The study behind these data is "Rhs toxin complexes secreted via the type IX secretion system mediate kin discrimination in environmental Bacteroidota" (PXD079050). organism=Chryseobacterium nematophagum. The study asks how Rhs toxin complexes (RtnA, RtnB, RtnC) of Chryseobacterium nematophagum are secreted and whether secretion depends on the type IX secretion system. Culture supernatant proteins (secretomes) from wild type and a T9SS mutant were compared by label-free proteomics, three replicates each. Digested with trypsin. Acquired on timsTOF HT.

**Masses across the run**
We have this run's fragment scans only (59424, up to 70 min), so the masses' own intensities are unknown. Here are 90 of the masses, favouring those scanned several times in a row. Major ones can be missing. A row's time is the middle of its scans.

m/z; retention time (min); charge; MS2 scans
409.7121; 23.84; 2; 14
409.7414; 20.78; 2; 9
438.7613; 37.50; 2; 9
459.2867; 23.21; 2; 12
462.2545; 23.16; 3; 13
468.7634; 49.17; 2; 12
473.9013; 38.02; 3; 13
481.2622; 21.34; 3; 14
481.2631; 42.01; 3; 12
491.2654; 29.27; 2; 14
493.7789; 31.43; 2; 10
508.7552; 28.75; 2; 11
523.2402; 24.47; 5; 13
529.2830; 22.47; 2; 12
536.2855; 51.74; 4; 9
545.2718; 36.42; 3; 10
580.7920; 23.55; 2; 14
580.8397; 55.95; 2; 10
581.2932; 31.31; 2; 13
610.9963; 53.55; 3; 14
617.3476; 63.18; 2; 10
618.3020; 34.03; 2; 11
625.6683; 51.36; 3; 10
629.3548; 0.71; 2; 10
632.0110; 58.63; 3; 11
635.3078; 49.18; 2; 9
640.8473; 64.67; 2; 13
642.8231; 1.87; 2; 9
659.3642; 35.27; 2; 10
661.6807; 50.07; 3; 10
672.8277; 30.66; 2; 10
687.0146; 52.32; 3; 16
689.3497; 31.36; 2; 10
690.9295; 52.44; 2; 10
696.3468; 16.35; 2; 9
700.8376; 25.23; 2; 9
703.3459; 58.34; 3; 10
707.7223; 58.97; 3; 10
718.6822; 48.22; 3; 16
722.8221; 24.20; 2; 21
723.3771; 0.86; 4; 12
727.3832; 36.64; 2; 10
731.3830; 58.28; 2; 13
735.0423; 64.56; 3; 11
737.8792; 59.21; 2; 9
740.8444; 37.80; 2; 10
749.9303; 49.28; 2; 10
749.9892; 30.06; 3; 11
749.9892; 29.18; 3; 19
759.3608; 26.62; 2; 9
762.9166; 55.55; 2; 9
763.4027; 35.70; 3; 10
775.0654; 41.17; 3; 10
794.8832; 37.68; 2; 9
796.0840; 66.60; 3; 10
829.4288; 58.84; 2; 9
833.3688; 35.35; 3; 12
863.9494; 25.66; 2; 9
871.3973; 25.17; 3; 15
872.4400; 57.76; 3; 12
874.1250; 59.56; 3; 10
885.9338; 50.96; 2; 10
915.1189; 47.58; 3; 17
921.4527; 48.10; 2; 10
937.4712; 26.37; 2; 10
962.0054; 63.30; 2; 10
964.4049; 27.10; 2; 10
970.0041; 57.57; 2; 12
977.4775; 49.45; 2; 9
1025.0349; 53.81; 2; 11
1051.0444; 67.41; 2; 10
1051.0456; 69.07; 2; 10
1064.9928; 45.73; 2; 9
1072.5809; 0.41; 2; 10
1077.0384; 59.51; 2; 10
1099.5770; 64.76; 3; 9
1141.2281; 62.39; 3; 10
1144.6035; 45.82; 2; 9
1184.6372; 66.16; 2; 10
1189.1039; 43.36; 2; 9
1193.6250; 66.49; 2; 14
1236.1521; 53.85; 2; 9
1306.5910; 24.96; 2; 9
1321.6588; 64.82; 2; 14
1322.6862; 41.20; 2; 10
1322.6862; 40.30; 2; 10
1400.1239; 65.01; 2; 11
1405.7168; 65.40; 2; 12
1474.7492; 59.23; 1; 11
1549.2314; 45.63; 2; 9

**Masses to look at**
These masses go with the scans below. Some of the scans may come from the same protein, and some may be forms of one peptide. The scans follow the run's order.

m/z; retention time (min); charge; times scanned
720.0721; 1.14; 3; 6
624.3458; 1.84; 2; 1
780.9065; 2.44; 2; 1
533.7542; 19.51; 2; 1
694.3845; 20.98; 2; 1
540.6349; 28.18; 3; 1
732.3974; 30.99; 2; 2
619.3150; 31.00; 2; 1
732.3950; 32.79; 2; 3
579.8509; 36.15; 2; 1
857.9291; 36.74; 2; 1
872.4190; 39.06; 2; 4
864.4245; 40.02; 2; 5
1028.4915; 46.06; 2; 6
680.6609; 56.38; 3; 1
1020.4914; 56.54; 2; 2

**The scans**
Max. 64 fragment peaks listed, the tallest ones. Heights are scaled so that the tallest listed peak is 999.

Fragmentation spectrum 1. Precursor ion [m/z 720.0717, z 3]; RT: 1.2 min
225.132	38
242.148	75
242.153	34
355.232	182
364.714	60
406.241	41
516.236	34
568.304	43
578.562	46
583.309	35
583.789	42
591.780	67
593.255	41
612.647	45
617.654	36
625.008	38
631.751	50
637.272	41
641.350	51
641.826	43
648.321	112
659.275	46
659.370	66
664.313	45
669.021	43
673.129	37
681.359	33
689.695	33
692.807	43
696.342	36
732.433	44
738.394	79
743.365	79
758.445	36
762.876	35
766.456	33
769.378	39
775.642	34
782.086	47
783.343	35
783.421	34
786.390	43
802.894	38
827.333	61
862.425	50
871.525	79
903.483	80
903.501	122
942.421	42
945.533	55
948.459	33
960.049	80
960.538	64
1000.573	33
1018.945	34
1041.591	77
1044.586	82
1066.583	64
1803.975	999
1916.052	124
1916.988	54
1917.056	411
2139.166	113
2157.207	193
Likeliest peptide: IQIPEDIKEQLIVELYSK - 60% or something else - 40%
From: Small ribosomal subunit protein uS4 (rpsD, A0A3M7LGA5), if the peptide is right
Annotation: b2 (242.148); b3 (355.232); int. PEDIK (583.309); y6 (738.394); b9 (1066.583); y15 (1803.975); y16 (1917.056)

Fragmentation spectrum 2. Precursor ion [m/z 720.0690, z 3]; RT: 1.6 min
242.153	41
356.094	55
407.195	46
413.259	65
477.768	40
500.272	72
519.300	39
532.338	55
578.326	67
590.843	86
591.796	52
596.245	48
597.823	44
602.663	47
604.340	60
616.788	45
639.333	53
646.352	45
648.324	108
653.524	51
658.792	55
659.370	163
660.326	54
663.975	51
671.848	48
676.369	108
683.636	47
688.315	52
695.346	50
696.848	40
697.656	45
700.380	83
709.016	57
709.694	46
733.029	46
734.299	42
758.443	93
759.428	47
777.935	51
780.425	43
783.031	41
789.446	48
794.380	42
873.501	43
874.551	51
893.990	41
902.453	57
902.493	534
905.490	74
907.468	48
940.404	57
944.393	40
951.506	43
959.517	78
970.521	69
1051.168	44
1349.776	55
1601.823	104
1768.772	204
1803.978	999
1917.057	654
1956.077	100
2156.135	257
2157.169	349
Likeliest peptide: IQIPEDIKEQLIVELYSK - 90%
From: Small ribosomal subunit protein uS4 (rpsD, A0A3M7LGA5)
Annotation: b2 (242.153); b10^2 (597.823); y5 (639.333); y13^2 (789.446); y15-NH3^2 (893.990); y15^2 (902.493); y11 (1349.776); y15 (1803.978); y16 (1917.057)

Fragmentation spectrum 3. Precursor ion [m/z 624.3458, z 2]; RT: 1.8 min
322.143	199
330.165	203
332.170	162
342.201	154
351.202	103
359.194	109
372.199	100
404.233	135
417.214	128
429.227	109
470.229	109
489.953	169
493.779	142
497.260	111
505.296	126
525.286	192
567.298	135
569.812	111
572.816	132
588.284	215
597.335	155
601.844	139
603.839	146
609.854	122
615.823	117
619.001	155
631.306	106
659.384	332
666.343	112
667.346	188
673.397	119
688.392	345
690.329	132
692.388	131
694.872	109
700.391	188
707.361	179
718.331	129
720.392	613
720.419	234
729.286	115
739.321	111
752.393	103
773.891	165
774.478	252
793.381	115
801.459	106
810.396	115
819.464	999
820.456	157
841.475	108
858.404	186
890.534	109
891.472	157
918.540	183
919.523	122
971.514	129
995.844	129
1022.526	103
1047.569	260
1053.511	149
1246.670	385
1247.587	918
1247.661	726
Likeliest peptide: SLEVVTNSLASK - 90%
From: Small ribosomal subunit protein uS4 (rpsD, A0A3M7LGA5)
Annotation: b3 (330.165); int. LEV (342.201); int. SLAS (359.194); b4 (429.227); y5 (505.296); prec-NH3^2 (615.823); y7 (720.392); y8-H2O (801.459); y8 (819.464); y9 (918.540); y10 (1047.569)

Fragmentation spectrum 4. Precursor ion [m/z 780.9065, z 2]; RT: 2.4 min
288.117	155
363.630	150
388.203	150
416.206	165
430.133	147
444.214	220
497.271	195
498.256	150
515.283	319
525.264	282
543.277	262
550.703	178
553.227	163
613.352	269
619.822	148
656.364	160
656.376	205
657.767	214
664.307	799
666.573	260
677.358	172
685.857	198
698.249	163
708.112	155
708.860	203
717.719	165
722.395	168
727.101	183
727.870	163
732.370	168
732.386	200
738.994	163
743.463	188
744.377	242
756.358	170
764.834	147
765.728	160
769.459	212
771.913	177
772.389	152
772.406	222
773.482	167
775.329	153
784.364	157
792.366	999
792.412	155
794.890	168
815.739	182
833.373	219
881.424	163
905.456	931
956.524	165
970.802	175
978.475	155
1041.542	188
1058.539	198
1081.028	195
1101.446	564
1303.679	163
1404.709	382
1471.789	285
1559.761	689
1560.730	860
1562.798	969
Likeliest peptide: GVTGEVLLQLC[Carbamidomethyl]ESR - 99%
From: Small ribosomal subunit protein uS4 (rpsD, A0A3M7LGA5)
Annotation: b5 (444.214); a6 (515.283); b6-H2O (525.264); b6 (543.277); b7 (656.364); y5 (664.307); b8 (769.459); prec-H2O^2 (771.913); prec-NH3^2 (772.389); y6-NH3 (775.329); y6 (792.366); y7 (905.456); y11 (1303.679); y12 (1404.709)

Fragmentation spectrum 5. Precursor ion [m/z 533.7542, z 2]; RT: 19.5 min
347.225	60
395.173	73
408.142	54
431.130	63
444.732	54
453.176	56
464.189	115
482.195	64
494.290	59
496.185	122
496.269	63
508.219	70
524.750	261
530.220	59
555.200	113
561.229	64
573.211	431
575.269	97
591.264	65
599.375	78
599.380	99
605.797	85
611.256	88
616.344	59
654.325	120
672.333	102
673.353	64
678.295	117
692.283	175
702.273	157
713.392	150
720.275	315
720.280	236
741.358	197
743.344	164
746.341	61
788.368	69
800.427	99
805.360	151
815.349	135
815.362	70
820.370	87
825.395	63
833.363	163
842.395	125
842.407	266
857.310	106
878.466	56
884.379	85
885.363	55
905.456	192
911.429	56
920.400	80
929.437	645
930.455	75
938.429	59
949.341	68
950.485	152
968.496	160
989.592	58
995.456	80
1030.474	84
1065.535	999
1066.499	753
Likeliest peptide: HSTSC[Carbamidomethyl]FISK - 99%
From: Bacillithiol system redox-active protein YtxJ (ytxJ, A0A3M7THN8)
Annotation: y3 (347.225); b4-H2O (395.173); y4 (494.290); int. TSC[Carbamidomethyl]F (496.185); int. SC[Carbamidomethyl]FI (508.219); prec-H2O^2 (524.750); b5-H2O (555.200); b5 (573.211); y5 (654.325); a6 (692.283); b6-H2O (702.273); b6 (720.275); y6 (741.358); a7 (805.360); b7-H2O (815.349); y7-NH3 (825.395); b7 (833.363); y7 (842.407); y8-H2O (911.429); b8 (920.400); y8 (929.437); prec (1066.499)

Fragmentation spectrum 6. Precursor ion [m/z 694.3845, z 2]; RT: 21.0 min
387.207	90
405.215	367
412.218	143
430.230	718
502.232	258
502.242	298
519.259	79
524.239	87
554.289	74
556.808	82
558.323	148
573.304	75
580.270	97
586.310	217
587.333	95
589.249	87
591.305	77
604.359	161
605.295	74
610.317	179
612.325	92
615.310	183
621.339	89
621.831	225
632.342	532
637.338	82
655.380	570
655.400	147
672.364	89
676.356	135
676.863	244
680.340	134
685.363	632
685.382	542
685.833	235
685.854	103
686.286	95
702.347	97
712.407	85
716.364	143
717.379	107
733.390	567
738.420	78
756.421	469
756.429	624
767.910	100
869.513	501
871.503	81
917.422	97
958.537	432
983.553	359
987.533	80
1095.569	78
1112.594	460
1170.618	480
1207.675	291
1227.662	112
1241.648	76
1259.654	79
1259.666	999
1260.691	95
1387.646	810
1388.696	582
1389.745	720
Likeliest peptide: KFENITPKPDAK - 99%
From: DUF4254 domain-containing protein (D1631_00950, A0A3M7TEH5)
Annotation: b3-H2O (387.207); b3 (405.215); y4-H2O (412.218); y4 (430.230); b4-NH3 (502.232); b4 (519.259); y10^2 (556.808); y5 (558.323); b11-H2O^2 (612.325); b5-NH3 (615.310); b11^2 (621.339); y11-NH3^2 (621.831); b5 (632.342); y6 (655.380); prec-H2O^2 (685.382); b6-NH3 (716.364); b6 (733.390); y7-H2O (738.420); y7 (756.429); y8 (869.513); b8 (958.537); y9 (983.553); y10-NH3 (1095.569); y10 (1112.594); b10 (1170.618); b11 (1241.648); y11 (1259.666)

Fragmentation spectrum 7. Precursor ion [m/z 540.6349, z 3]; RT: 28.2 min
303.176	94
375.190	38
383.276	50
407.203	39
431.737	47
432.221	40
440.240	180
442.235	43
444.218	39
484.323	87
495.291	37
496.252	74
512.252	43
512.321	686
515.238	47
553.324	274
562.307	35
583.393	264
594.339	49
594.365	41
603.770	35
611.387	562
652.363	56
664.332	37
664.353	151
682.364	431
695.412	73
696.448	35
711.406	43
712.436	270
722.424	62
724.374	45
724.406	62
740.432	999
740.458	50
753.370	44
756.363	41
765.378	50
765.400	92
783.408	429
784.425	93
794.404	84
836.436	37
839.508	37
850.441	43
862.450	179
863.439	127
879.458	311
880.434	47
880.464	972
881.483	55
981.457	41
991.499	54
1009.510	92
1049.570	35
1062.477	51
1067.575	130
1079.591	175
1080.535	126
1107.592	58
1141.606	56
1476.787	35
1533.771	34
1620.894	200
Likeliest peptide: RILEVEPTELHQR - 99%
From: Fructose-1,6-bisphosphatase class 1 (fbp, A0A3M7TEX9)
Annotation: y2 (303.176); b3 (383.276); y7-H2O^2 (431.737); y7-NH3^2 (432.221); y3 (440.240); a4 (484.323); b4-NH3 (495.291); y8-H2O^2 (496.252); b4 (512.321); y4 (553.324); a5 (583.393); b5-NH3 (594.365); b5 (611.387); y5-H2O (664.353); y5 (682.364); a6 (712.436); b6-H2O (722.424); b6 (740.432); y6-H2O (765.400); y6 (783.408); y7-H2O (862.450); y7-NH3 (863.439); y7 (880.464); y8-H2O (991.499); y8 (1009.510); b9-H2O (1049.570); b9 (1067.575)

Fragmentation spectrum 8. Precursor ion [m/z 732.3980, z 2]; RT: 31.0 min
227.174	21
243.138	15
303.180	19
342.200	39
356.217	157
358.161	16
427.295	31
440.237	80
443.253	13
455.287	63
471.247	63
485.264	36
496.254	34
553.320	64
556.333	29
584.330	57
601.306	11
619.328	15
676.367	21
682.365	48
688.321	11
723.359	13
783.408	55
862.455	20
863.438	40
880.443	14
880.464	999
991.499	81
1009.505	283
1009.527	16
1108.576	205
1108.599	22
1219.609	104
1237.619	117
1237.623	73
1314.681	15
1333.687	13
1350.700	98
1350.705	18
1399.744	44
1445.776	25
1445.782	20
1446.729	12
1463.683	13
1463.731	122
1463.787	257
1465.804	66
Compared with scan 7, this peptide measures about 156.10 Da lighter. Recurring here: scan 7's y2, y3, y4, y5, y6, y7 and y8. Shifted by that mass: that scan's b3 to 227.174 (b2 here), b4 to 356.217 (b3 here), b5 to 455.287 (b4 here), b6 to 584.330 (b5 here).
Likeliest peptide: ILEVEPTELHQR - 99%
From: Fructose-1,6-bisphosphatase class 1 (fbp, A0A3M7TEX9)
Annotation: b2 (227.174); y2 (303.180); int. LEV (342.200); b3 (356.217); int. EVE (358.161); a4 (427.295); y3 (440.237); b4 (455.287); int. LEVE (471.247); y8-H2O^2 (496.254); y4 (553.320); a5 (556.333); b5 (584.330); y5 (682.365); y6 (783.408); y7-H2O (862.455); y7-NH3 (863.438); y7 (880.464); y8-H2O (991.499); y8 (1009.505); y9 (1108.576); y10-H2O (1219.609); y10 (1237.619); y11-NH3 (1333.687); y11 (1350.700); prec (1463.787)

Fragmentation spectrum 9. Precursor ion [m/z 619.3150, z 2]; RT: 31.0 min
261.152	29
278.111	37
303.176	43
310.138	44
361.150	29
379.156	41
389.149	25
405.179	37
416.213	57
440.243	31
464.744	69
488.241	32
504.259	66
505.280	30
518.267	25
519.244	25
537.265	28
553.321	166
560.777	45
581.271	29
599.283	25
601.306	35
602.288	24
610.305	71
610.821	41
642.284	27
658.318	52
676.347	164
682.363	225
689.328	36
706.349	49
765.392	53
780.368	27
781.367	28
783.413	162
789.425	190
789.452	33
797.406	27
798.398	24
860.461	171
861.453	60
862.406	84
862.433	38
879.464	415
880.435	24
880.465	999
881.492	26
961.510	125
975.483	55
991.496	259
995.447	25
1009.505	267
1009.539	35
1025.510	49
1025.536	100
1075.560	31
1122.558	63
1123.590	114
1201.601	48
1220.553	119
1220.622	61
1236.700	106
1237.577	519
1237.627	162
Relative to scan 8, this peptide measures about 226.17 Da lighter. Shared peaks include scan 8's y2, y3, y4, y5, y6, y7 and y8.
Likeliest peptide: EVEPTELHQR - 99%
From: Fructose-1,6-bisphosphatase class 1 (fbp, A0A3M7TEX9)
Annotation: y2 (303.176); y3 (440.243); y4 (553.321); prec-H2O^2 (610.305); y5 (682.363); int. PTELHQ (706.349); y6-H2O (765.392); b7-H2O (780.368); y6 (783.413); b7 (798.398); y7 (880.465); y8-H2O (991.496); y8 (1009.505); prec (1237.627)

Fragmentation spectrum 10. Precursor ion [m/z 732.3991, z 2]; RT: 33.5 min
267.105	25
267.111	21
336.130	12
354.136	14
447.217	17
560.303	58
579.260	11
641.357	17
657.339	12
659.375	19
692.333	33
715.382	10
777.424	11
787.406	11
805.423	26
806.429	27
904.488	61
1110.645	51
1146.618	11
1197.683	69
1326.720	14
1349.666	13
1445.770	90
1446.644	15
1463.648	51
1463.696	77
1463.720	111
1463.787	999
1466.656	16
Likeliest peptide: HESPQLLVLENGK - 99%
From: Bacillithiol system redox-active protein YtxJ (ytxJ, A0A3M7THN8)
Annotation: b2 (267.111); b3-H2O (336.130); b3 (354.136); y4 (447.217); y5 (560.303); b5 (579.260); y6-H2O (641.357); y6 (659.375); b6 (692.333); a7 (777.424); b7-H2O (787.406); b7 (805.423); b7 M+1 (806.429); b8 (904.488); y10 (1110.645); b10 (1146.618); y11 (1197.683); y12 (1326.720); prec (1463.787)

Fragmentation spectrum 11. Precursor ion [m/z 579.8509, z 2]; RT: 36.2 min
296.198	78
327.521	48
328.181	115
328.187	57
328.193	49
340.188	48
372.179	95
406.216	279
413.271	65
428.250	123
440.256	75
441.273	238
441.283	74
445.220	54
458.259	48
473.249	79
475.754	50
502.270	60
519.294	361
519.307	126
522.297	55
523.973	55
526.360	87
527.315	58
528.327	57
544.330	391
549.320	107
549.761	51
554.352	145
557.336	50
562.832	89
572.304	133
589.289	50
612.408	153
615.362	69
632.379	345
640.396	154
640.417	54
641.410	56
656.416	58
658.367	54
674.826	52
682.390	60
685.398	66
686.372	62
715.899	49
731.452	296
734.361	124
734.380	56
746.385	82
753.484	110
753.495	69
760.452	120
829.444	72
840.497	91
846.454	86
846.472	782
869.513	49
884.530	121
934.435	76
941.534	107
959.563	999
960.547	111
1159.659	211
Likeliest peptide: AKLDVLLMQK - 99%
From: DUF4254 domain-containing protein (D1631_00950, A0A3M7TEH5)
Annotation: b3-NH3 (296.198); int. LDV (328.187); y3 (406.216); b4 (428.250); int. LDVL (441.273); y4-NH3 (502.270); y4 (519.294); b5 (527.315); y9^2 (544.330); a6 (612.408); y5-NH3 (615.362); y5 (632.379); b6 (640.396); y6 (731.452); b7 (753.484); y7-NH3 (829.444); y7 (846.472); b8 (884.530); y8-H2O (941.534); y8 (959.563)

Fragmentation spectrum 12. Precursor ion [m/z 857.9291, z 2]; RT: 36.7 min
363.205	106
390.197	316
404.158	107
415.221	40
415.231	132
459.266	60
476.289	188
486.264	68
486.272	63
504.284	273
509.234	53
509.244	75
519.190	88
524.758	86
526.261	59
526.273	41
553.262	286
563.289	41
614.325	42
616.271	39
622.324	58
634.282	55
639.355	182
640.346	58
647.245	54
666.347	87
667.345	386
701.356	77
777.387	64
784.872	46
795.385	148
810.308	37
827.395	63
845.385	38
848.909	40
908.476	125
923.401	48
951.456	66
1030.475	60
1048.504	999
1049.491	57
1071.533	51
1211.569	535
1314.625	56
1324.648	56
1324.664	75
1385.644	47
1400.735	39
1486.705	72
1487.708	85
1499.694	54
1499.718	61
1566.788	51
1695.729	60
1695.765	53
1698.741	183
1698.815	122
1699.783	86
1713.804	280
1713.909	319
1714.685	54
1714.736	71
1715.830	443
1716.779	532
Likeliest peptide: GGIYIYPSYSQAPNGK - 99%
From: Fructose-1,6-bisphosphatase class 1 (fbp, A0A3M7TEX9)
Annotation: y4 (415.231); a5 (476.289); y5 (486.264); b5-H2O (486.272); b5 (504.284); y10^2 (524.758); y6 (614.325); int. PSYSQA (634.282); b6 (667.345); y7 (701.356); prec-H2O^2 (848.909); y9 (951.456); y10-H2O (1030.475); y10 (1048.504); y11 (1211.569); y12 (1324.648); y13 (1487.708)

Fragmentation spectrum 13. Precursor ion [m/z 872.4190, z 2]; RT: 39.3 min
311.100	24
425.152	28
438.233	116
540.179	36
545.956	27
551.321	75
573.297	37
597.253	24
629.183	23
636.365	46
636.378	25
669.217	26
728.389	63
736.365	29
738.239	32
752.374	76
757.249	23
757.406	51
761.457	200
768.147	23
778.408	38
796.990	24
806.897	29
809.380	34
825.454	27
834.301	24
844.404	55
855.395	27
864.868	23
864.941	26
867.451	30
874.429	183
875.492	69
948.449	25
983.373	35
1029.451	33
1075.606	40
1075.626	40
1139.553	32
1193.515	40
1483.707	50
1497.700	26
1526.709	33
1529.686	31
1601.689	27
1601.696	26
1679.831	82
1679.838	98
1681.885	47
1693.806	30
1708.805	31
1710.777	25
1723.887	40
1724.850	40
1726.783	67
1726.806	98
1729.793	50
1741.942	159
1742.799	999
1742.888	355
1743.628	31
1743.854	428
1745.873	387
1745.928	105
Likeliest peptide: M[Oxidation]YNDESLNPILYQK - 90%
From: DUF4254 domain-containing protein (D1631_00950, A0A3M7TEH5)
Annotation: b2 (311.100); b3 (425.152); y3 (438.233); b4 (540.179); y4 (551.321); b5 (669.217); b6-H2O (738.239); y6 (761.457); y7 (875.492); b8 (983.373); y9 (1075.606); b10 (1193.515)

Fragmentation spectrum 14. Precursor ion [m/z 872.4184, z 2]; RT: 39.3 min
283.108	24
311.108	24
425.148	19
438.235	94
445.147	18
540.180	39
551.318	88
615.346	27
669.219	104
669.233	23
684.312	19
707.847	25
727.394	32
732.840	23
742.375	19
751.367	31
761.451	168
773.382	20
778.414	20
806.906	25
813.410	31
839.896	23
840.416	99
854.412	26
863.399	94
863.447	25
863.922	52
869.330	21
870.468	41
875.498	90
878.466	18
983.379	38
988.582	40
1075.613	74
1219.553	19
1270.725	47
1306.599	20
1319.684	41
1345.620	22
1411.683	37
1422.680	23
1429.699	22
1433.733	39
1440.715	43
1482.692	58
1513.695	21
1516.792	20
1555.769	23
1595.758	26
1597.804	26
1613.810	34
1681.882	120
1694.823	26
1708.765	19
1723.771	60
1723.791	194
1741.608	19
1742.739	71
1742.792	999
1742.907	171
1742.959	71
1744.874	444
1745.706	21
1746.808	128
The same precursor as scan 13 and at about the same time. Recurring here: that scan's b4, b5, b8, y3, y4, y6, y7 and y9.
Likeliest peptide: M[Oxidation]YNDESLNPILYQK - 99%
From: DUF4254 domain-containing protein (D1631_00950, A0A3M7TEH5)
Annotation: a2 (283.108); b2 (311.108); b3 (425.148); y3 (438.235); b4 (540.180); y4 (551.318); int. PILYQ (615.346); b5 (669.219); y6 (761.451); prec-CH4SO^2 (840.416); b7 (869.330); y7 (875.498); b8 (983.379); y8 (988.582); y9 (1075.613); b11 (1306.599); y11 (1319.684); y12 (1433.733)

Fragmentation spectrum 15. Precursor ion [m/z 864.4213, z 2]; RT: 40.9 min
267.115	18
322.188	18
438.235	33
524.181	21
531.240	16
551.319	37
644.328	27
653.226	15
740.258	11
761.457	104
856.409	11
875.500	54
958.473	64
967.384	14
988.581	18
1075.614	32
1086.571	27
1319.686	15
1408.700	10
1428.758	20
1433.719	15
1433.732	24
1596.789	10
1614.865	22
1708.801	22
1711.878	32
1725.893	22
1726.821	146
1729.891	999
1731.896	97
Against scan 14, this peptide measures about 15.99 Da lighter. Shared peaks include that scan's y3, y4, y6, y7, y8, y9, y11 and y12. Moved by the same mass: scan 14's b4 to 524.181, b5 to 653.226, b8 to 967.384.
Likeliest peptide: MYNDESLNPILYQK - 99%
From: DUF4254 domain-containing protein (D1631_00950, A0A3M7TEH5)
Annotation: a2 (267.115); y3 (438.235); b4 (524.181); y4 (551.319); b5 (653.226); b6 (740.258); y6 (761.457); y7 (875.500); b8 (967.384); y8 (988.581); y9 (1075.614); y11 (1319.686); y12 (1433.732); y13 (1596.789)

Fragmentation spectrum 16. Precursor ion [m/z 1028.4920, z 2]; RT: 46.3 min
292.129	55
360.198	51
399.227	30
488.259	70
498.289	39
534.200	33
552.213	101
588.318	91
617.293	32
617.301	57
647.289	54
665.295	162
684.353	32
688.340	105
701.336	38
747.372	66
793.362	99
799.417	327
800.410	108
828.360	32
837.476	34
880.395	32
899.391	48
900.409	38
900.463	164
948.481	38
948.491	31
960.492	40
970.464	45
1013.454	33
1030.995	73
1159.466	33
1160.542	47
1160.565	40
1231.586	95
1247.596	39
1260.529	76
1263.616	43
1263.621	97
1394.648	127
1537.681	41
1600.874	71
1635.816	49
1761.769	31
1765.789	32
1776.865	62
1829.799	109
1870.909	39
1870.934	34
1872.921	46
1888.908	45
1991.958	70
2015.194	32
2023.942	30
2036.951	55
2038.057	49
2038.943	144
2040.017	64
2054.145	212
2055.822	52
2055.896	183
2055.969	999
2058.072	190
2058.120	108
Likeliest peptide: LLYEC[Carbamidomethyl]NPM[Oxidation]AFLAEQAGGR - 90%
From: Fructose-1,6-bisphosphatase class 1 (fbp, A0A3M7TEX9)
Annotation: y4 (360.198); y5 (488.259); y6 (617.301); y7 (688.340); b6 (793.362); y9 (948.491); y12 (1263.616); y14 (1537.681); y16-CH4SO (1765.789); y16 (1829.799); prec (2055.969)

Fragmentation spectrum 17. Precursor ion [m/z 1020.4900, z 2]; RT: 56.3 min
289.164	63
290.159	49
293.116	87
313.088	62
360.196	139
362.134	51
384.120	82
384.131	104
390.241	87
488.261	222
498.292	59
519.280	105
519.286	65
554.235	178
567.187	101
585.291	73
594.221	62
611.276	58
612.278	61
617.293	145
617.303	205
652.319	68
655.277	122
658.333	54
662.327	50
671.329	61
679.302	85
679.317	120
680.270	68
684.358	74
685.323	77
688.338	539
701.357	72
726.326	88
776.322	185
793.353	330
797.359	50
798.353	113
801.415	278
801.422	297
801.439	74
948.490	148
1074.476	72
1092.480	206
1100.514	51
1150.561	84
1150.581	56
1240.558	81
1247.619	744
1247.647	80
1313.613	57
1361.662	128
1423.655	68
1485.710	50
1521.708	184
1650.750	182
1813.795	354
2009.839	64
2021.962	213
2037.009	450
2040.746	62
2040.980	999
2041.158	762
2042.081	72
Relative to scan 16, this peptide measures about 16.00 Da lighter. The peaks in common include scan 16's b6, y4, y5, y6, y7 and y9. Shifted by that mass: that scan's y12 to 1247.619, y14 to 1521.708, y16 to 1813.795.
Likeliest peptide: LLYEC[Carbamidomethyl]NPMAFLAEQAGGR - 99%
From: Fructose-1,6-bisphosphatase class 1 (fbp, A0A3M7TEX9)
Annotation: y3 (289.164); int. YE (293.116); y4 (360.196); b3 (390.241); y5 (488.261); b4 (519.280); int. YEC[Carbamidomethyl]N (567.187); y6 (617.303); b5 (679.317); y7 (688.338); b6-NH3 (776.322); b6 (793.353); y8 (801.422); y9 (948.490); b9-H2O (1074.476); b9 (1092.480); y11 (1150.561); y12 (1247.619); y13 (1361.662); b12 (1423.655); y14 (1521.708); y15 (1650.750); y16 (1813.795)

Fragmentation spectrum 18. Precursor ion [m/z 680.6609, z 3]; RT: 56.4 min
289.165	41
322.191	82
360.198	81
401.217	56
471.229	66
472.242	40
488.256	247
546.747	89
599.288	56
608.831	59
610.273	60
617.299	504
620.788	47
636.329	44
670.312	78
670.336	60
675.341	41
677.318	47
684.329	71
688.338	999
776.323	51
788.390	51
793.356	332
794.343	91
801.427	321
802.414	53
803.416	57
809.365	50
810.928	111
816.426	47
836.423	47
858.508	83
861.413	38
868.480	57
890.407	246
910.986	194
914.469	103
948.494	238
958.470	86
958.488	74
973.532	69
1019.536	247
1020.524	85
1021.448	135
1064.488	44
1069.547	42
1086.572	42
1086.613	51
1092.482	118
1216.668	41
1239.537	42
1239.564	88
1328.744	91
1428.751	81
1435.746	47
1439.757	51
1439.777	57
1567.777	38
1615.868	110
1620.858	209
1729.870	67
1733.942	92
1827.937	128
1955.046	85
Same neutral mass as scan 17, at another charge and at about the same time. Shared peaks include that scan's b9, y3, y4, y5, y6, y7, y8 and y9.
Likeliest peptide: LLYEC[Carbamidomethyl]NPMAFLAEQAGGR - 99%
From: Fructose-1,6-bisphosphatase class 1 (fbp, A0A3M7TEX9)
Annotation: y3 (289.165); y4 (360.198); y8^2 (401.217); y5-NH3 (471.229); y5 (488.256); y6-H2O (599.288); y6 (617.299); y7-H2O (670.336); y7 (688.338); b6-NH3 (776.323); b6 (793.356); y8 (801.427); b7 (890.407); y9 (948.494); y10 (1019.536); b8 (1021.448); a9 (1064.488); b9 (1092.482); b10 (1239.564)
Probably mixed in: AFSLYELELDQIKNDLK, 3+, precursor 680.36. Ions: y7 (858.508); y8 (973.532); y9 (1086.613); y11 (1328.744); y13 (1620.858); y14 (1733.942)

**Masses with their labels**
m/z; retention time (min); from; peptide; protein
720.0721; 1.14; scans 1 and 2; IQIPEDIKEQLIVELYSK; rpsD
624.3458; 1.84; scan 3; SLEVVTNSLASK; rpsD
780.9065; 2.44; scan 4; GVTGEVLLQLC[Carbamidomethyl]ESR; rpsD
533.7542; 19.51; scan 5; HSTSC[Carbamidomethyl]FISK; ytxJ
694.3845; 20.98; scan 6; KFENITPKPDAK; DUF4254 domain-containing protein (A0A3M7TEH5)
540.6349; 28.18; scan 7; RILEVEPTELHQR; fbp
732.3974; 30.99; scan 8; ILEVEPTELHQR; fbp
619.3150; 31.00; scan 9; EVEPTELHQR; fbp
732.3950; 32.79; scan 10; HESPQLLVLENGK; ytxJ
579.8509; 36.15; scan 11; AKLDVLLMQK; DUF4254 domain-containing protein (A0A3M7TEH5)
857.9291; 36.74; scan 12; GGIYIYPSYSQAPNGK; fbp
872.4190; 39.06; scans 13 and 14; M[Oxidation]YNDESLNPILYQK; DUF4254 domain-containing protein (A0A3M7TEH5)
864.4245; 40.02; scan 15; MYNDESLNPILYQK; DUF4254 domain-containing protein (A0A3M7TEH5)
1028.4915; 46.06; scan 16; LLYEC[Carbamidomethyl]NPM[Oxidation]AFLAEQAGGR; fbp
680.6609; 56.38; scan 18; LLYEC[Carbamidomethyl]NPMAFLAEQAGGR; fbp
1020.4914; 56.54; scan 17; LLYEC[Carbamidomethyl]NPMAFLAEQAGGR; fbp

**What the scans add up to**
- Scans 2, 3 and 4: 3 peptides of Small ribosomal subunit protein uS4 (rpsD, A0A3M7LGA5). These scans cover residues 83-96, 150-161 and 185-202 of its 202 residues. Scan 1 may belong here too.
- Scans 5 and 10: 2 peptides of Bacillithiol system redox-active protein YtxJ (ytxJ, A0A3M7THN8). These scans cover residues 47-55 and 97-109 of its 125 residues.
- Scans 6, 11, 13, 14 and 15: 3 peptides of DUF4254 domain-containing protein (D1631_00950, A0A3M7TEH5). These scans cover residues 96-107, 149-158 and 187-200 of its 204 residues.
- Scans 7, 8, 9, 12, 16, 17 and 18: 5 peptides of Fructose-1,6-bisphosphatase class 1 (fbp, A0A3M7TEX9). These scans cover residues 260-275, 278-295 and 302-314 of its 338 residues.